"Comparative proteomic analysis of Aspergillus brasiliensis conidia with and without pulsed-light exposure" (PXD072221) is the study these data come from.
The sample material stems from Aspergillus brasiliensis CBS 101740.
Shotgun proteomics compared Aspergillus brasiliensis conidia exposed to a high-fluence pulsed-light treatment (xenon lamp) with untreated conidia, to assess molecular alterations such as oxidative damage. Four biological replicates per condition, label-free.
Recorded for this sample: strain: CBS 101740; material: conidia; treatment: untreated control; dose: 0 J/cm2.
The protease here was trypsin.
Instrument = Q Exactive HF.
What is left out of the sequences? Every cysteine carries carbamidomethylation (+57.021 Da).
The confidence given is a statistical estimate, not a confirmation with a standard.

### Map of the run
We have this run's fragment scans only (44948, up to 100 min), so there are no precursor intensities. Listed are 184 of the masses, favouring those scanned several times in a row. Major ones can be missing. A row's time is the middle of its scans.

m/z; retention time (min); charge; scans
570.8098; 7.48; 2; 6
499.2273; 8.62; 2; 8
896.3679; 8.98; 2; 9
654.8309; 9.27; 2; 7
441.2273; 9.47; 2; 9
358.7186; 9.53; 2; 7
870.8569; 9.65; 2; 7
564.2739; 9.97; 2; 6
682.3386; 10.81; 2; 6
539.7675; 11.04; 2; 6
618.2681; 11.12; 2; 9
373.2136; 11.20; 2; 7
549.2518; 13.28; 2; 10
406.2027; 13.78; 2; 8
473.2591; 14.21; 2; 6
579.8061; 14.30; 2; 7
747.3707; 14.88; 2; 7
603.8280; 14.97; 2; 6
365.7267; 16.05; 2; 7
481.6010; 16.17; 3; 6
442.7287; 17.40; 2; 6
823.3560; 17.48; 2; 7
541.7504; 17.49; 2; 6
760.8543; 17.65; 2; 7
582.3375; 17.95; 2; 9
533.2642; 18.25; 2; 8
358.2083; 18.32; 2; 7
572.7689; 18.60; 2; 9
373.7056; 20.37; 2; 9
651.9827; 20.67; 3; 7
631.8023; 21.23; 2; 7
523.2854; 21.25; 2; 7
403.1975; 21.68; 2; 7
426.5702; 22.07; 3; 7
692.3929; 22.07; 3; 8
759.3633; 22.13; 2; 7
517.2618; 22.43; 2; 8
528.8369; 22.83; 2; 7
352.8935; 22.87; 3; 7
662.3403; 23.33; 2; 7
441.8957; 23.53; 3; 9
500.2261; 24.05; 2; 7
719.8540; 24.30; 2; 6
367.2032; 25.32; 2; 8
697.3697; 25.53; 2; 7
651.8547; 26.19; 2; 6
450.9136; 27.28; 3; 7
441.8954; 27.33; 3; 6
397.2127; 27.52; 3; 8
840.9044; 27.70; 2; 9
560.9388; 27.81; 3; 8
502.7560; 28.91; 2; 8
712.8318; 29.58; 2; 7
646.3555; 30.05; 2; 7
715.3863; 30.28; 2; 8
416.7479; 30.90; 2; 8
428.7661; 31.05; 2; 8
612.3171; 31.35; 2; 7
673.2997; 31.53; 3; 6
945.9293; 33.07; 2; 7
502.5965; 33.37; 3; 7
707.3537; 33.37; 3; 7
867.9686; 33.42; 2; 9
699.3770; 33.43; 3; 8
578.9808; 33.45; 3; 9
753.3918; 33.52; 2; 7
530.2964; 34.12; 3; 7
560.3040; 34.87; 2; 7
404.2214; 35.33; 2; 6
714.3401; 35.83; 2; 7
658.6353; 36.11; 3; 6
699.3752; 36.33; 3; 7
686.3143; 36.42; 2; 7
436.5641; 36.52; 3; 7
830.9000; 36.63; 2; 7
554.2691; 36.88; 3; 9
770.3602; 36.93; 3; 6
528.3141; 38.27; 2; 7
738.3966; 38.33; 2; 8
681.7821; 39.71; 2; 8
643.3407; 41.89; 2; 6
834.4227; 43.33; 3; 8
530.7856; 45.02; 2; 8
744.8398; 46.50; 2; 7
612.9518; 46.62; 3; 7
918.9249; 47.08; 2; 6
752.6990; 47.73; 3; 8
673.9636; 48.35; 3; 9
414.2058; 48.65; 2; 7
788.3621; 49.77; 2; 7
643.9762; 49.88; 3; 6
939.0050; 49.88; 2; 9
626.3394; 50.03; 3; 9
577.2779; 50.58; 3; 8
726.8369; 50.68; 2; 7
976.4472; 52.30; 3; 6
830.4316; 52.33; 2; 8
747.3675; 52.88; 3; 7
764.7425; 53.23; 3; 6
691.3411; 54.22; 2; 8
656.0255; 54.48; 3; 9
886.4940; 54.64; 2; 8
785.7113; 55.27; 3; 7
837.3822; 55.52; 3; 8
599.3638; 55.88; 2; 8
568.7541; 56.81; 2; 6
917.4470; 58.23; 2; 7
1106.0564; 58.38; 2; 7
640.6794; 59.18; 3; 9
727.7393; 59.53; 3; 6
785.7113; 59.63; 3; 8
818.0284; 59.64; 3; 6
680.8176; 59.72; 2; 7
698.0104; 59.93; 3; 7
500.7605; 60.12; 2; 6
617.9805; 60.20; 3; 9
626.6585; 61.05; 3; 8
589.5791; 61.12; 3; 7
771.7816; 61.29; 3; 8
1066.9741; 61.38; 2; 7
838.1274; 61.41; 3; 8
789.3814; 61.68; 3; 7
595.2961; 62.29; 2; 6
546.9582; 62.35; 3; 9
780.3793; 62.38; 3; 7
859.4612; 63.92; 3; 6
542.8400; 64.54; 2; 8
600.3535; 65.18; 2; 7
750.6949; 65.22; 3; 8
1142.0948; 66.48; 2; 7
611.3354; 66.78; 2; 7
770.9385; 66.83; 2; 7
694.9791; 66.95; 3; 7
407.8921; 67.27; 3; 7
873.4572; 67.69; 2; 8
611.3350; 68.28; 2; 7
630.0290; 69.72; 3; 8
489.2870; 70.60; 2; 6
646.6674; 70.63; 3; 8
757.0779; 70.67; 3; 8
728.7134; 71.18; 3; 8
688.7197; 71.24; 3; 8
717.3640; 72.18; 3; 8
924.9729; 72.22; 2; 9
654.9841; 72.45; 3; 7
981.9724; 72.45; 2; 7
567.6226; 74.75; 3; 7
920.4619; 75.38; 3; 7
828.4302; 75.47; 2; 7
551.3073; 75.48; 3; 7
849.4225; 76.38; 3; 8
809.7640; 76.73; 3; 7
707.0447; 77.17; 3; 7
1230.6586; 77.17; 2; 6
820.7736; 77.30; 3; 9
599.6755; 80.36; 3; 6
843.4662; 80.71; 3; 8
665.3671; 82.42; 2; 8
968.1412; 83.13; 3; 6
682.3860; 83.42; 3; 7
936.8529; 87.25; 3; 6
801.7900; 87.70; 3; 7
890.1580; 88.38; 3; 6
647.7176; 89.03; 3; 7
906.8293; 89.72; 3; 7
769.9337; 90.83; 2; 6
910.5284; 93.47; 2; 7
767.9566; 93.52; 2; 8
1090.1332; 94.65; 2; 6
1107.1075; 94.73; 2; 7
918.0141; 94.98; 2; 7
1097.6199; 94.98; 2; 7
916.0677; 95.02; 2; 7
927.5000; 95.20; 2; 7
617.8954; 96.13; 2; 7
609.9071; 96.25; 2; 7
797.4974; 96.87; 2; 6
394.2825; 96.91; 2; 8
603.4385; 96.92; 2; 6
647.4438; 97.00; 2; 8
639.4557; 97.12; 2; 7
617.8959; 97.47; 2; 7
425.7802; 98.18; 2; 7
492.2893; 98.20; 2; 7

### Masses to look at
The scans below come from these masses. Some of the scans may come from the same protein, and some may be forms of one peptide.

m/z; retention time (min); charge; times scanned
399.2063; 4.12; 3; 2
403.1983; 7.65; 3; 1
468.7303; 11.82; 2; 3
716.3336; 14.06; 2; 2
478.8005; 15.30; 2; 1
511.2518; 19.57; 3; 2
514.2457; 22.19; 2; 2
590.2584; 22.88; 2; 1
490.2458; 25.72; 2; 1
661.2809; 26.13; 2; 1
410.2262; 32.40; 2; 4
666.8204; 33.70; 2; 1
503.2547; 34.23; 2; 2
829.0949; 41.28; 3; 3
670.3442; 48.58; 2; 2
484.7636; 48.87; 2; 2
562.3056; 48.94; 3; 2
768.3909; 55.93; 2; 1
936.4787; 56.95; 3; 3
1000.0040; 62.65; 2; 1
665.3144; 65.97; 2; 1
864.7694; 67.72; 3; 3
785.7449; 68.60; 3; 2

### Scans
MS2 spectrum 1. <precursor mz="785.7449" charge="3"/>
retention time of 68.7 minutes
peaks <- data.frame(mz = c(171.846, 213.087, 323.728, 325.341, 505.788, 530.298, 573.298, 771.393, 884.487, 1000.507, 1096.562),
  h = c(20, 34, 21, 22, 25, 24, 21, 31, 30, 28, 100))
Leading candidate: IGGEGALSAEFKVPDLPTPTEAR - toss-up
Assigned peaks: internal-PD (213.087), y5 (573.298), y7 (771.393), y8 (884.487), y10 (1096.562)

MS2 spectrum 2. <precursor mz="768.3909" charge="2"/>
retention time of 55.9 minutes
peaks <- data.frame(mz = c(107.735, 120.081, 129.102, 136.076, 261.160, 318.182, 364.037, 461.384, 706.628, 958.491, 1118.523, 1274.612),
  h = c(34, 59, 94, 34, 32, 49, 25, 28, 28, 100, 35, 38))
Leading candidate: FLGVCPNSDVISAR as its M+1 isotope - very likely
Assigned peaks: imm(F) (120.081), b2 (261.160), b3 (318.182), y9 (958.491), y10 (1118.523), y12 (1274.612)

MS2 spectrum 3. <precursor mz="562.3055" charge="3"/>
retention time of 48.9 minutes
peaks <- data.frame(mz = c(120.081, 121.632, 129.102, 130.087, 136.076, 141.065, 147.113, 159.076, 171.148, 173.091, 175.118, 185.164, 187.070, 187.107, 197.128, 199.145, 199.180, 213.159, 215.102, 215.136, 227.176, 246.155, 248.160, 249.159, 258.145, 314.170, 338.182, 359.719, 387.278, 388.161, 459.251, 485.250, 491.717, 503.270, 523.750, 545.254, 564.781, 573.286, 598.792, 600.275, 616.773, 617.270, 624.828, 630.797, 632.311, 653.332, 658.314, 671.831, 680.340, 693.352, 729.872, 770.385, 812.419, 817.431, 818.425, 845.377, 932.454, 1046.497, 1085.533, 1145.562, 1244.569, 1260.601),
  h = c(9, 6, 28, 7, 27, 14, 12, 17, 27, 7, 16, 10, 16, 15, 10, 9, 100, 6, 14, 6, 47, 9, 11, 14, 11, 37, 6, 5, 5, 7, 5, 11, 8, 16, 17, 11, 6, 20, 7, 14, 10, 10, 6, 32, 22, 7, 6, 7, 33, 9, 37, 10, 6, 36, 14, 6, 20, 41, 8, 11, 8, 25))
Leading candidate: IIVVDVNDGKEAWAR - near certain
Assigned peaks: internal-VV-CO (171.148), y1 (175.118), internal-IV-CO (185.164), internal-VD-CO (187.107), internal-VV (199.145), a2 (199.180), internal-IV (213.159), internal-VD (215.102), b2 (227.176), y2 (246.155), internal-KE (258.145), internal-VVD (314.170), y4 (503.270), y9^2 (523.750), y10-NH3^2 (564.781), y10^2 (573.286), y11^2 (630.797), y5 (632.311), y12-NH3^2 (671.831), y12^2 (680.340), y13^2 (729.872), y7 (817.431), y8 (932.454), y9 (1046.497), y10 (1145.562), y11 (1260.601)

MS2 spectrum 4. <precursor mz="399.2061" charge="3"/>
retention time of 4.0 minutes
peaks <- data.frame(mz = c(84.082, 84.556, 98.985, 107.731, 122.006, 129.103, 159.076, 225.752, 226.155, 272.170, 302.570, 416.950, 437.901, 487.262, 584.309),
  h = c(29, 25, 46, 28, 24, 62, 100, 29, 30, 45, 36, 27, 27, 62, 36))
Leading candidate: DAPKEAPSQPR - very likely
Assigned peaks: imm(K-NH3) (84.082), a2 (159.076), internal-PK (226.155), y2 (272.170), y4 (487.262), y5 (584.309)

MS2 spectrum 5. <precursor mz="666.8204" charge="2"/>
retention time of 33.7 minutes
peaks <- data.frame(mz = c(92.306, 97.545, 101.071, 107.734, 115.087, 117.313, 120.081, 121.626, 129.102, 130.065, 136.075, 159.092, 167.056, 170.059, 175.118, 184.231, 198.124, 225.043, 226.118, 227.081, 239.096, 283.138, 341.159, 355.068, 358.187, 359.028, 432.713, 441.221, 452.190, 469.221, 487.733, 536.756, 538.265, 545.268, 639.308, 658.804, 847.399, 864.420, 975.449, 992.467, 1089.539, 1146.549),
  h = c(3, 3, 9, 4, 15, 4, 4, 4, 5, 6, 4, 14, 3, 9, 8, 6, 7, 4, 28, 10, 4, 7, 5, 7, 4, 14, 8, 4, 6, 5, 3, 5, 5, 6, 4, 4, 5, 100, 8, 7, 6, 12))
Leading candidate: WGPQPQTYAER - near certain
Assigned peaks: imm(Q) (101.071), imm(Y) (136.075), imm(W) (159.092), y1 (175.118), internal-PQ-CO (198.124), internal-PQ (226.118), internal-GPQ (283.138), b3 (341.159), y7^2 (432.713), a4 (441.221), b4-NH3 (452.190), b4 (469.221), y8-H2O^2 (487.733), y9-NH3^2 (536.756), y4 (538.265), y9^2 (545.268), y5 (639.308), y7-NH3 (847.399), y7 (864.420), y8-NH3 (975.449), y8 (992.467), y9 (1089.539), y10 (1146.549)

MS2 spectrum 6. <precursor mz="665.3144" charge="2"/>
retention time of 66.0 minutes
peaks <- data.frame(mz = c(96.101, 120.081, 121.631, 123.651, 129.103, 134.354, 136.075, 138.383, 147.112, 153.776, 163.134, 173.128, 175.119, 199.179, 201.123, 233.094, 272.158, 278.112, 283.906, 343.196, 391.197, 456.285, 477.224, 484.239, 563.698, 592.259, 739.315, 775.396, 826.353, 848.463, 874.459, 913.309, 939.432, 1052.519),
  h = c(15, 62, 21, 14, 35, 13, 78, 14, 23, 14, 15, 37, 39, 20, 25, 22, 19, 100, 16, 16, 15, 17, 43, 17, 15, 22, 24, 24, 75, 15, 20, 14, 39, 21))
Leading candidate: YNLLSFDGGGMR - near certain
Assigned peaks: imm(F) (120.081), imm(Y) (136.075), y1 (175.119), b2 (278.112), b3 (391.197), y5 (477.224), y7 (739.315), y8 (826.353), y9 (939.432), y10 (1052.519)
Probable co-eluting peptide: SLAAIVVETAEAR (2+, m/z 665.37): b2 (201.123), b3 (272.158), b4 (343.196), b5 (456.285), y7 (775.396), y8 (874.459)

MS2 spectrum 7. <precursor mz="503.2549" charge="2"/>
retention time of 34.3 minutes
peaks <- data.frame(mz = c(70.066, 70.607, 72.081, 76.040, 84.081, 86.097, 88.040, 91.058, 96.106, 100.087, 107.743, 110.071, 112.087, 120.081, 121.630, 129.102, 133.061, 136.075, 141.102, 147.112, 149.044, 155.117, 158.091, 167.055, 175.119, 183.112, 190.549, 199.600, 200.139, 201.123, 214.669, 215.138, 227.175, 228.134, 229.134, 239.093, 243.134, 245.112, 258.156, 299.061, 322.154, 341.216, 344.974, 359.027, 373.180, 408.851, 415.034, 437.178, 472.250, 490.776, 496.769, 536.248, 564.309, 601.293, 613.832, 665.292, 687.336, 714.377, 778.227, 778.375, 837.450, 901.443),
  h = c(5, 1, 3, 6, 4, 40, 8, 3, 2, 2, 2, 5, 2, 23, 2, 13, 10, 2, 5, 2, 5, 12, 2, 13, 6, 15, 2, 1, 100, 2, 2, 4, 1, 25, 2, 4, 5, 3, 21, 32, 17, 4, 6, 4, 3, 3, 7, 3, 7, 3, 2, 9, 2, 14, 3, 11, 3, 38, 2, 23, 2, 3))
Leading candidate: NILEVDM(+15.99)R - near certain
Assigned peaks: imm(V) (72.081), imm(L/I) (86.097), imm(D) (88.040), imm(R-NH3) (112.087), y1-NH3 (158.091), y1 (175.119), a2 (200.139), internal-LE-CO (215.138), internal-IL (227.175), b2 (228.134), internal-LE (243.134), y2-CH4SO (258.156), y2 (322.154), b3 (341.216), y3-CH4SO (373.180), y3 (437.178), y4-CH4SO (472.250), y4 (536.248), y5-CH4SO (601.293), y5 (665.292), y6-CH4SO (714.377), y6 (778.375)

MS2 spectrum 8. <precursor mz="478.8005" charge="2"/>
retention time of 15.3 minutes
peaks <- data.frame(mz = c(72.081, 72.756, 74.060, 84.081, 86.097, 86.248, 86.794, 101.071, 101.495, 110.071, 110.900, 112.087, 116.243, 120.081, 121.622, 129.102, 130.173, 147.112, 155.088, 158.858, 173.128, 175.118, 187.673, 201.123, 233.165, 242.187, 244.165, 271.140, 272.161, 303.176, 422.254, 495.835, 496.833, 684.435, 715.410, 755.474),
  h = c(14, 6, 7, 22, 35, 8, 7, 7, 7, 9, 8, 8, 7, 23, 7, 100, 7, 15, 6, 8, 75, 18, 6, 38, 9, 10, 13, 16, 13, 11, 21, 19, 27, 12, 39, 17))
Leading candidate: none found

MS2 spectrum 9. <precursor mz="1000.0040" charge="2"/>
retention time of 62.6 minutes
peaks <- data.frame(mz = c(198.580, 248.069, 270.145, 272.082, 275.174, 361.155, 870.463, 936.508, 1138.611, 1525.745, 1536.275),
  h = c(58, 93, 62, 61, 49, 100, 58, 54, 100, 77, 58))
Leading candidate: SCLLGCGITTGYGAAVVTAK - very likely
Assigned peaks: b2 (248.069), b3 (361.155), y10 (936.508), y12 (1138.611), y16 (1525.745)

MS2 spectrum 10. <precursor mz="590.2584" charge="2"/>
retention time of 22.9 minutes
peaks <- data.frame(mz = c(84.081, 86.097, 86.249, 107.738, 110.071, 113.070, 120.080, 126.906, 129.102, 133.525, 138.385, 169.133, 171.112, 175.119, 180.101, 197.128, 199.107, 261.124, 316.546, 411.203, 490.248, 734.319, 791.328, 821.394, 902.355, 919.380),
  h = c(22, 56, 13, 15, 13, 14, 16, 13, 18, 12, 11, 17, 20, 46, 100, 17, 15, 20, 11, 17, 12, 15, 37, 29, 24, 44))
Leading candidate: LM(+15.99)QGDEWER - near certain
Assigned peaks: imm(L/I) (86.097), y1 (175.119), b2-CH4SO (197.128), b2 (261.124), y3 (490.248), y5 (734.319), y6 (791.328), y7-NH3 (902.355), y7 (919.380)

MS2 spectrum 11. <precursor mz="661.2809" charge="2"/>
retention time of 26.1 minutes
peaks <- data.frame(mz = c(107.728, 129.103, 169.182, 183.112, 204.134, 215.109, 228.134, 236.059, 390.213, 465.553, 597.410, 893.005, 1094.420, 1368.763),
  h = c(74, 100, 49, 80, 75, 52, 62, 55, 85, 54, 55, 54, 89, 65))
Leading candidate: LNDEDSEEWGK - very likely
Assigned peaks: y1-H2O (129.103), y2 (204.134), b2 (228.134), y3 (390.213), y9 (1094.420)

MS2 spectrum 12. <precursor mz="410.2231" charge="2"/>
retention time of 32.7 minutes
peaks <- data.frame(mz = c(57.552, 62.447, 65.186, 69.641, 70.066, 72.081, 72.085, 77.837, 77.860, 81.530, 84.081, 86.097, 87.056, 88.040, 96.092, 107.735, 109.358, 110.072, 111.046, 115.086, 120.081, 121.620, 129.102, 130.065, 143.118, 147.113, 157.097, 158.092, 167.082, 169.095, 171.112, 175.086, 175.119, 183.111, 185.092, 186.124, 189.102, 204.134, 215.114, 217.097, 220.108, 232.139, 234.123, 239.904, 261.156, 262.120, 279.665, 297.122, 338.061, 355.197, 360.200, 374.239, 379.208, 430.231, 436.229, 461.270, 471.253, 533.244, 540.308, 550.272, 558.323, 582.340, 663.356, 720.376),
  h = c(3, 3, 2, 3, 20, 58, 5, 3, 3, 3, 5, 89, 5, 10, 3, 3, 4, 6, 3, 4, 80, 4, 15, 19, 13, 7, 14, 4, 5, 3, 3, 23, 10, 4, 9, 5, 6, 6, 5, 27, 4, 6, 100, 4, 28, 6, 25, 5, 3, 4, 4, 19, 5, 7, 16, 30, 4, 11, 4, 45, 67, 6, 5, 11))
Leading candidate: NFPSLGGK - very likely
Assigned peaks: imm(P) (70.066), imm(K-NH3) (84.081), imm(L/I) (86.097), a1 (87.056), imm(F) (120.081), y1-H2O (129.102), internal-LG-CO (143.118), y1 (147.113), internal-PS-H2O (167.082), internal-LG (171.112), internal-PS (185.092), y2-H2O (186.124), y2 (204.134), a2 (234.123), y3 (261.156), b2 (262.120), y6^2 (279.665), internal-PSLG (355.197), y4 (374.239), y5 (461.270), y6-H2O (540.308), y6 (558.323)
Probable co-eluting peptide: VGINGFGR (2+, m/z 410.23): b2 (157.097), y1 (175.119), y2 (232.139), y3 (379.208), y4 (436.229), y5 (550.272), y6 (663.356), y7 (720.376)

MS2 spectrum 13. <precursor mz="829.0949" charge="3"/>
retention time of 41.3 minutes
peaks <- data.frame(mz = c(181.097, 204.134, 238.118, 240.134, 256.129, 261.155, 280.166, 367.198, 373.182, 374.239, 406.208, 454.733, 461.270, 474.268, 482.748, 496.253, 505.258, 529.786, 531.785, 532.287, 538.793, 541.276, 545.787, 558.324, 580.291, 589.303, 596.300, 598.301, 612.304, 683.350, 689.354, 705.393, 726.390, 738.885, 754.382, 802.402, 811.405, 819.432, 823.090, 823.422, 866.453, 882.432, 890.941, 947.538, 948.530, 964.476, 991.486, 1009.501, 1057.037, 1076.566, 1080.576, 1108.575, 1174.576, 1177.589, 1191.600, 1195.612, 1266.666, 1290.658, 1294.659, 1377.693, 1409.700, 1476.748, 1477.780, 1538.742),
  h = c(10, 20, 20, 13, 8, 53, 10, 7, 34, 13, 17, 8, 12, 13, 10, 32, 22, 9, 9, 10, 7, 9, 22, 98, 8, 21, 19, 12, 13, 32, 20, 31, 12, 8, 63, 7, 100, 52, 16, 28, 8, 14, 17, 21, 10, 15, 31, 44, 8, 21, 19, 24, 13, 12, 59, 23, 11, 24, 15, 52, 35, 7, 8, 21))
Relative to scan 12, this peptide measures about 1665.83 Da heavier. Shared peaks include that scan's y2, y3, y4, y5 and y6.
Leading candidate: SERPAAAAGPTVSVDEKNFPSLGGK - near certain
Assigned peaks: y2 (204.134), internal-GPT-H2O (238.118), internal-PAA (240.134), internal-GPT (256.129), y3 (261.155), b3 (373.182), y4 (374.239), b9^2 (406.208), b10^2 (454.733), y5 (461.270), y9^2 (474.268), b11-H2O^2 (496.253), b11^2 (505.258), y10-H2O^2 (529.786), y10^2 (538.793), b5 (541.276), b12-H2O^2 (545.787), y6 (558.324), b13-H2O^2 (589.303), y11^2 (596.300), b13^2 (598.301), b6 (612.304), b7 (683.350), y13^2 (689.354), y7 (705.393), a8 (726.390), y14^2 (738.885), b8 (754.382), y8-NH3 (802.402), b9 (811.405), y8 (819.432), precursor-H2O^3 (823.090), precursor-NH3^3 (823.422), y17^2 (866.453), b18-NH3^2 (882.432), b18^2 (890.941), y9 (947.538), b19^2 (964.476), b11-H2O (991.486), b11 (1009.501), y22^2 (1057.037), y10 (1076.566), a12 (1080.576), b12 (1108.575), y11-NH3 (1174.576), b13-H2O (1177.589), y11 (1191.600), b13 (1195.612), y12 (1290.658), b14 (1294.659), y13 (1377.693), b15 (1409.700), y14 (1476.748), b16 (1538.742)

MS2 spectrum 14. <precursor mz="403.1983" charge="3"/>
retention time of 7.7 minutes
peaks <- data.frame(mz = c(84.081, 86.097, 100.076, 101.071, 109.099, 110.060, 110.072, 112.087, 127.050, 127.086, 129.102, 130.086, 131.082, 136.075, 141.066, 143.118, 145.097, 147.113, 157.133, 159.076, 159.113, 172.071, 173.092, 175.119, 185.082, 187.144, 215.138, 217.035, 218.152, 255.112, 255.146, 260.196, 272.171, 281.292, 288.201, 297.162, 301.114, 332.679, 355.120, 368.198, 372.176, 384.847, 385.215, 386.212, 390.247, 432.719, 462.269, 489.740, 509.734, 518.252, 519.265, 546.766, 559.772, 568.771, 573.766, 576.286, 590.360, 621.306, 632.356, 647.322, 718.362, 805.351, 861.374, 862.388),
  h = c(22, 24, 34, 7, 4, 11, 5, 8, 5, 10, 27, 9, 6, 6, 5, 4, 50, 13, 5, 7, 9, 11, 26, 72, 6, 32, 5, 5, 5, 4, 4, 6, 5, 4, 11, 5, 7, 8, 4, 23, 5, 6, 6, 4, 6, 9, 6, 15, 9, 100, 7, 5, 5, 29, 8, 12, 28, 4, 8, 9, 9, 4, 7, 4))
Leading candidate: ATGNEAAFRDR - near certain
Assigned peaks: imm(R-NH3) (112.087), internal-TG-CO (131.082), internal-TG-H2O (141.066), a2 (145.097), internal-TG (159.076), internal-GN (172.071), b2 (173.092), y1 (175.119), y4^2 (297.162), internal-GNE (301.114), y5^2 (332.679), y6^2 (368.198), y7^2 (432.719), y8^2 (489.740), y9-NH3^2 (509.734), y9^2 (518.252), y10-H2O^2 (559.772), y10^2 (568.771), y4-NH3 (576.286), y5-NH3 (647.322), y6-NH3 (718.362)

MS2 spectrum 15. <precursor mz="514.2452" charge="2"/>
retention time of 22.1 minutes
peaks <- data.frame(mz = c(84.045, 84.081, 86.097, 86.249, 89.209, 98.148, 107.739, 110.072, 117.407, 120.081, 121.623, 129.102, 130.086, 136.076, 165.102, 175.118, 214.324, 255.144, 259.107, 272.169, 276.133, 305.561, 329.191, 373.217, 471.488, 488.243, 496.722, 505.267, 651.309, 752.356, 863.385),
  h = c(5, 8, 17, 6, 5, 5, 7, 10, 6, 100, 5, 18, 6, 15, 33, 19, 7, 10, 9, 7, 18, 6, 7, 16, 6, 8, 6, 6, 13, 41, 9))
Leading candidate: FQTYDTPR - near certain
Assigned peaks: imm(Q-NH3) (84.045), imm(F) (120.081), imm(Y) (136.076), y1 (175.118), y2-NH3 (255.144), b2-NH3 (259.107), y2 (272.169), b2 (276.133), y3 (373.217), y4 (488.243), y5 (651.309), y6 (752.356), y7-NH3 (863.385)

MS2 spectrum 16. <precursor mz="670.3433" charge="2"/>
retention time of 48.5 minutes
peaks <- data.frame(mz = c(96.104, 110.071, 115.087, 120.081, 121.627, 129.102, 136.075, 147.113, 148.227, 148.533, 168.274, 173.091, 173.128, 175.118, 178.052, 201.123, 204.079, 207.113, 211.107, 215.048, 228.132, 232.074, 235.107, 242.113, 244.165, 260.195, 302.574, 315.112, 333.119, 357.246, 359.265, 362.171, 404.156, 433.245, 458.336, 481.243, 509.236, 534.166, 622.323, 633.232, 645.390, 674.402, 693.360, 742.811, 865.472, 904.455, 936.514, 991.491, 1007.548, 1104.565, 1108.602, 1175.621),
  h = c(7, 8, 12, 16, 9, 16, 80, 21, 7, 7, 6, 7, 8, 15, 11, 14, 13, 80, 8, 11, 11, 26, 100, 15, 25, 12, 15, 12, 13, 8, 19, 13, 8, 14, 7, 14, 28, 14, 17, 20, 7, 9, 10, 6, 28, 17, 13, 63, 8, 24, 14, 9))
Leading candidate: ACTAAPTYFIPK - very likely
Assigned peaks: imm(F) (120.081), y1-H2O (129.102), imm(Y) (136.075), y1 (147.113), a2 (204.079), b2 (232.074), y2 (244.165), b3-H2O (315.112), b3 (333.119), y3 (357.246), internal-PTY (362.171), b4 (404.156), y7^2 (433.245), internal-PTYF (509.236), internal-PTYFI (622.323), y7 (865.472), y8 (936.514), y9 (1007.548), y10 (1108.602)

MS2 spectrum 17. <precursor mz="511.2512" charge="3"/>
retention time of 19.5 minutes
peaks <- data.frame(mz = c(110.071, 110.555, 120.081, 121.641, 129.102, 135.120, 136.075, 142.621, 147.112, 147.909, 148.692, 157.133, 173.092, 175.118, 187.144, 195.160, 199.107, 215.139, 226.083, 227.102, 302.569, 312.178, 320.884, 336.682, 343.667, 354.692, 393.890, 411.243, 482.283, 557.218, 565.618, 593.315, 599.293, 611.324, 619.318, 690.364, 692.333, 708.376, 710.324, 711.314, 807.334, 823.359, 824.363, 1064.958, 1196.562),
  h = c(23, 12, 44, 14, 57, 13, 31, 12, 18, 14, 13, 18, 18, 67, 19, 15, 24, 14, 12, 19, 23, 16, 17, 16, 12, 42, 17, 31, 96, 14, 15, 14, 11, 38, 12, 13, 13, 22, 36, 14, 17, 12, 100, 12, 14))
Leading candidate: AGFRYDNPEAVHR - near certain
Assigned peaks: imm(H) (110.071), imm(F) (120.081), imm(Y) (136.075), y1 (175.118), internal-PE-CO (199.107), internal-PE (227.102), y2 (312.178), y6^2 (354.692), y3 (411.243), y4 (482.283), y5-H2O (593.315), y5 (611.324), y6-H2O (690.364), y6 (708.376), b6 (710.324), b7-NH3 (807.334), b7 (824.363)

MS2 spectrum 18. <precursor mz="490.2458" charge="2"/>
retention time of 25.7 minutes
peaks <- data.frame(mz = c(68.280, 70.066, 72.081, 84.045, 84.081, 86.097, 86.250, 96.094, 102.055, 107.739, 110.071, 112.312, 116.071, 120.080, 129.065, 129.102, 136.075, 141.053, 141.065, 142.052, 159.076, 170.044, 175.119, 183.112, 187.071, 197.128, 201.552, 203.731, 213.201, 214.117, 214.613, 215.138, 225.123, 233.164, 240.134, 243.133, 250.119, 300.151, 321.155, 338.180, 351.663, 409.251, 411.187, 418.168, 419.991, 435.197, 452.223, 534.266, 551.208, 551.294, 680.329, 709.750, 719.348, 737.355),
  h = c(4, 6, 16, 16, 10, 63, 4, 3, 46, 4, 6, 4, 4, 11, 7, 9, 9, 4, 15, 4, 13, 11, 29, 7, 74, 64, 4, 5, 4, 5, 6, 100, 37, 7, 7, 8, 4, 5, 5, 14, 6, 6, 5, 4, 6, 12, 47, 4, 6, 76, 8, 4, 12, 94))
Leading candidate: ELGEVNYR - near certain
Assigned peaks: imm(V) (72.081), imm(E-H2O) (84.045), imm(L/I) (86.097), a1 (102.055), imm(Y) (136.075), internal-GE-CO (159.076), y1 (175.119), internal-GE (187.071), internal-VN (214.117), a2 (215.138), b2-H2O (225.123), b2 (243.133), b3 (300.151), y2-NH3 (321.155), y2 (338.180), b4-H2O (411.187), y3-NH3 (435.197), y3 (452.223), y4-NH3 (534.266), y4 (551.294), y5 (680.329), y6-H2O (719.348), y6 (737.355)

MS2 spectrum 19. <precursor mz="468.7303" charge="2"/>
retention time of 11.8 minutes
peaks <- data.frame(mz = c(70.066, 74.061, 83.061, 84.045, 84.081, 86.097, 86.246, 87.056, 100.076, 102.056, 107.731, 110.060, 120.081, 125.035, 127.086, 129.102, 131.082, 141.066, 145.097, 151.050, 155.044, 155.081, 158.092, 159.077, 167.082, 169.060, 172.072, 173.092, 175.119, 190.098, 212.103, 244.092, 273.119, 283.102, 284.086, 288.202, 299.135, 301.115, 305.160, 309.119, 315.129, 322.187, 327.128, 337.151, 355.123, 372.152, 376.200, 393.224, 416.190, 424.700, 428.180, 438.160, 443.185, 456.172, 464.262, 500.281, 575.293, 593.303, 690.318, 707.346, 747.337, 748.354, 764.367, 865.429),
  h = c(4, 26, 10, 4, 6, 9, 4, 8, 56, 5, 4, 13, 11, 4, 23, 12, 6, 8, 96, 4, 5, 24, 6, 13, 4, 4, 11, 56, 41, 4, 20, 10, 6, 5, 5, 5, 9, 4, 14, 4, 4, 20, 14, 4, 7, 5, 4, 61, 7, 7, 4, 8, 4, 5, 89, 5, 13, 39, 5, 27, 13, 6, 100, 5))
Leading candidate: ATGNEAAFR - near certain
Assigned peaks: imm(T) (74.061), imm(E-H2O) (84.045), imm(N) (87.056), imm(E) (102.056), imm(F) (120.081), internal-TG-CO (131.082), internal-TG-H2O (141.066), a2 (145.097), b2-H2O (155.081), y1-NH3 (158.092), internal-TG (159.077), internal-GN (172.072), b2 (173.092), y1 (175.119), b3-H2O (212.103), internal-NE (244.092), internal-TGN (273.119), internal-GNE-H2O (283.102), internal-GNE (301.115), y2-NH3 (305.160), internal-NEA (315.129), y2 (322.187), b4-NH3 (327.128), internal-GNEA (372.152), y3-NH3 (376.200), y3 (393.224), y8-NH3^2 (424.700), b5-NH3 (456.172), y4 (464.262), y5-H2O (575.293), y5 (593.303), y6-NH3 (690.318), y6 (707.346), y7-NH3 (747.337), y7 (764.367)

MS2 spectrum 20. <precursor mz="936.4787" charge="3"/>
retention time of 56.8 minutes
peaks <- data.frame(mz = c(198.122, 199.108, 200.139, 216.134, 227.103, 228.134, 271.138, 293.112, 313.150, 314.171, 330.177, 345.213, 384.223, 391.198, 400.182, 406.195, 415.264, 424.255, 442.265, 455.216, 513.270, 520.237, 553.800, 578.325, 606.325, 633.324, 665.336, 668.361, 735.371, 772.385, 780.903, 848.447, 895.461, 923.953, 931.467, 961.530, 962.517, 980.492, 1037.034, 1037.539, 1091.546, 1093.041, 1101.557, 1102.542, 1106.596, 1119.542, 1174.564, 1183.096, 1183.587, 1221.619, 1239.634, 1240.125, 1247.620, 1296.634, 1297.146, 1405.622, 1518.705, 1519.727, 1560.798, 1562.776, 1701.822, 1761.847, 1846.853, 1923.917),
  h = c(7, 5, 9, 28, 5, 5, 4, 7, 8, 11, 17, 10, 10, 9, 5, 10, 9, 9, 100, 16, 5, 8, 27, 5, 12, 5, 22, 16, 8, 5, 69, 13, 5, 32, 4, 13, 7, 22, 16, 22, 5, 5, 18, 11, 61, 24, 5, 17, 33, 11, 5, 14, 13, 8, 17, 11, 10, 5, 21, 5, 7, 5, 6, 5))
Leading candidate: SKNLYELLGNDPELDPNRAPEPPTK - near certain
Assigned peaks: b2-H2O (198.122), b2-NH3 (199.108), internal-NL-CO (200.139), b2 (216.134), internal-PE (227.103), internal-NL (228.134), internal-YE (293.112), b3-NH3 (313.150), b3 (330.177), y3 (345.213), internal-NLY (391.198), internal-LGND (400.182), internal-LYE (406.195), y4-H2O (424.255), y4 (442.265), internal-DPEL (455.216), internal-NLYE (520.237), y10^2 (553.800), b5 (606.325), internal-PNRAPE (665.336), y6 (668.361), b6 (735.371), y14-NH3^2 (772.385), y14^2 (780.903), b7 (848.447), y17^2 (923.953), b8 (961.530), y18^2 (980.492), y19^2 (1037.034), y19^2+i (1037.539), y20-NH3^2 (1093.041), y20^2 (1101.557), y10 (1106.596), y21^2 (1183.096), b21^2 (1183.587), y11 (1221.619), y22^2 (1239.634), y22^2+i (1240.125), b11 (1247.620), y14 (1560.798), b15 (1701.822)

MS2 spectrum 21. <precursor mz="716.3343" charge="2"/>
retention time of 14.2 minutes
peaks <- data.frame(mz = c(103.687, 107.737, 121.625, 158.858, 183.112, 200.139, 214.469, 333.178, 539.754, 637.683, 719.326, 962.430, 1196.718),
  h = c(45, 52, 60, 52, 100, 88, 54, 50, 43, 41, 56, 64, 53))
Leading candidate: QVNQGWGNQSGEK - very likely
Assigned peaks: a2 (200.139), y3 (333.178), y7 (719.326), y9 (962.430)

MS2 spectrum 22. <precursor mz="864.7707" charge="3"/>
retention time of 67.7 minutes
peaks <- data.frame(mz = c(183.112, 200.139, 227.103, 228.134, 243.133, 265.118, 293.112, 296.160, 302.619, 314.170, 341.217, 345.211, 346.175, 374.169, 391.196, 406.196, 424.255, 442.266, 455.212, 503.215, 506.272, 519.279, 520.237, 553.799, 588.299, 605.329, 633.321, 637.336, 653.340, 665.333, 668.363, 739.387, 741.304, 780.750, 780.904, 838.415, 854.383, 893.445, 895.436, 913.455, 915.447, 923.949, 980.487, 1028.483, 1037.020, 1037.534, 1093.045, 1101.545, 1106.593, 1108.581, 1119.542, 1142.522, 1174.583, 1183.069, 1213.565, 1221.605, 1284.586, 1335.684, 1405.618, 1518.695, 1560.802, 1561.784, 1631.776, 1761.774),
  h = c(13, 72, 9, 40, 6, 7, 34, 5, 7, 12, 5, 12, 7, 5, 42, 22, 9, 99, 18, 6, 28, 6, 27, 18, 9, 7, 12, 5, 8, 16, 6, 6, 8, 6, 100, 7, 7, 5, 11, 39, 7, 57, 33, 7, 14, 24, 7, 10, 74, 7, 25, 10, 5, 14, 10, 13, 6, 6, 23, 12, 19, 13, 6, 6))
Against scan 20, this peptide measures about 215.12 Da lighter. Shared peaks include that scan's y11, y14, y14^2, y17^2, y18^2, y19^2, y20^2 and y21^2. Moved by the same mass: scan 20's b5 to 391.196 (b3 here), b6 to 520.237 (b4 here), b7 to 633.321 (b5 here).
Leading candidate: NLYELLGNDPELDPNRAPEPPTK - near certain
Assigned peaks: a2 (200.139), internal-PE (227.103), b2 (228.134), internal-EL (243.133), internal-YE-CO (265.118), internal-YE (293.112), internal-PPT (296.160), y3 (345.211), b3-NH3 (374.169), b3 (391.196), internal-LYE (406.196), y4-H2O (424.255), y4 (442.266), internal-DPEL (455.212), b4-NH3 (503.215), internal-LYEL (519.279), b4 (520.237), y10^2 (553.799), a5 (605.329), b5 (633.321), internal-PNRAPE (665.333), y6 (668.363), y7 (739.387), y14^2 (780.904), y15^2 (838.415), y16^2 (895.436), y17-NH3^2 (915.447), y17^2 (923.949), y18^2 (980.487), y19^2 (1037.020), y20-NH3^2 (1093.045), y20^2 (1101.545), y10 (1106.593), y21-NH3^2 (1174.583), y21^2 (1183.069), y11 (1221.605), y14 (1560.802)

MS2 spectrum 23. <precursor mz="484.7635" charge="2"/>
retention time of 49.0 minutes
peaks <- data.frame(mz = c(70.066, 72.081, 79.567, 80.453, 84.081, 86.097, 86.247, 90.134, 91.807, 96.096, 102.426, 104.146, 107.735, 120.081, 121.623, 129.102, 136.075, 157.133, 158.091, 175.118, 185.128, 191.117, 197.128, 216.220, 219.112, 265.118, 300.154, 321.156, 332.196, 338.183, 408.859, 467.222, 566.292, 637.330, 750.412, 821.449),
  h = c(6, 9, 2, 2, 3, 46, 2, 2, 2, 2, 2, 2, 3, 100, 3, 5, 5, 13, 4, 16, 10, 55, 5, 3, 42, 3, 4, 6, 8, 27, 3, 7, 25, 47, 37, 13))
Leading candidate: FALAVEYR - near certain
Assigned peaks: imm(V) (72.081), imm(L/I) (86.097), imm(F) (120.081), imm(Y) (136.075), internal-AL-CO (157.133), y1-NH3 (158.091), y1 (175.118), internal-AL (185.128), a2 (191.117), b2 (219.112), internal-AVE (300.154), y2-NH3 (321.156), b3 (332.196), y2 (338.183), y3 (467.222), y4 (566.292), y5 (637.330), y6 (750.412), y7 (821.449)

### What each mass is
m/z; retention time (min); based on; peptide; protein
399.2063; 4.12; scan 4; DAPKEAPSQPR; Hyaluronan/mRNA-binding protein domain-containing protein (A0A1L9UWQ5)
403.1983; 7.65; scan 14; ATGNEAAFRDR; Hyaluronan/mRNA-binding protein domain-containing protein (A0A1L9UWQ5)
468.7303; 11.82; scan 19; ATGNEAAFR; Hyaluronan/mRNA-binding protein domain-containing protein (A0A1L9UWQ5)
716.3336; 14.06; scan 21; QVNQGWGNQSGEK; Hyaluronan/mRNA-binding protein domain-containing protein (A0A1L9UWQ5)
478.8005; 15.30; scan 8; not assigned; -
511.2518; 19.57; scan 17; AGFRYDNPEAVHR; PNPLA domain-containing protein (A0A1L9UKX2)
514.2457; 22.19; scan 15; FQTYDTPR; PNPLA domain-containing protein (A0A1L9UKX2)
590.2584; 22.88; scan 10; LM(+15.99)QGDEWER; PNPLA domain-containing protein (A0A1L9UKX2)
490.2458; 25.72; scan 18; ELGEVNYR; PNPLA domain-containing protein (A0A1L9UKX2)
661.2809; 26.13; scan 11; LNDEDSEEWGK; PNPLA domain-containing protein (A0A1L9UKX2)
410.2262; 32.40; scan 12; NFPSLGGK; Hyaluronan/mRNA-binding protein domain-containing protein (A0A1L9UWQ5)
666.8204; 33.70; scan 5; WGPQPQTYAER; PNPLA domain-containing protein (A0A1L9UKX2)
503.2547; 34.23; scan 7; NILEVDM(+15.99)R; Hyaluronan/mRNA-binding protein domain-containing protein (A0A1L9UWQ5)
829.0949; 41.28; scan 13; SERPAAAAGPTVSVDEKNFPSLGGK; Hyaluronan/mRNA-binding protein domain-containing protein (A0A1L9UWQ5)
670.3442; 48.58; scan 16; ACTAAPTYFIPK; PNPLA domain-containing protein (A0A1L9UKX2)
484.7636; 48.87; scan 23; FALAVEYR; PNPLA domain-containing protein (A0A1L9UKX2)
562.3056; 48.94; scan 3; IIVVDVNDGKEAWAR; S-(hydroxymethyl)glutathione dehydrogenase (A0A1L9U8G9)
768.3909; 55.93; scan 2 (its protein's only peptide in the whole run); FLGVCPNSDVISAR as its M+1 isotope; mRNA cap guanine-N(7) methyltransferase (A0A1L9V1D2) (rests on one peptide)
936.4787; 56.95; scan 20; SKNLYELLGNDPELDPNRAPEPPTK; Hyaluronan/mRNA-binding protein domain-containing protein (A0A1L9UWQ5)
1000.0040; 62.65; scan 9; SCLLGCGITTGYGAAVVTAK; S-(hydroxymethyl)glutathione dehydrogenase (A0A1L9U8G9)
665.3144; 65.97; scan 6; YNLLSFDGGGMR; PNPLA domain-containing protein (A0A1L9UKX2)
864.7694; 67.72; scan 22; NLYELLGNDPELDPNRAPEPPTK; Hyaluronan/mRNA-binding protein domain-containing protein (A0A1L9UWQ5)
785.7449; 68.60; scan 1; IGGEGALSAEFKVPDLPTPTEAR (uncertain); Bromo domain-containing protein (A0A1L9UGY7), if the peptide is right

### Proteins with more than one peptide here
- Scans 3 and 9: 2 peptides of S-(hydroxymethyl)glutathione dehydrogenase (ASPBRDRAFT_33715, A0A1L9U8G9). These scans cover residues 172-191 and 222-236 of its 379 residues.
- Scans 4, 7, 12, 13, 14, 19, 20, 21 and 22: 9 peptides of Hyaluronan/mRNA-binding protein domain-containing protein (ASPBRDRAFT_51804, A0A1L9UWQ5). These scans cover residues 6-30, 43-53, 64-74, 122-134, 235-242 and 276-300 of its 300 residues.
- Scans 5, 6, 10, 11, 15, 16, 17, 18 and 23: 9 peptides of PNPLA domain-containing protein (ASPBRDRAFT_675270, A0A1L9UKX2). These scans cover residues 9-20, 205-220, 243-254, 287-297, 334-346, 361-371 and 417-433 of its 480 residues.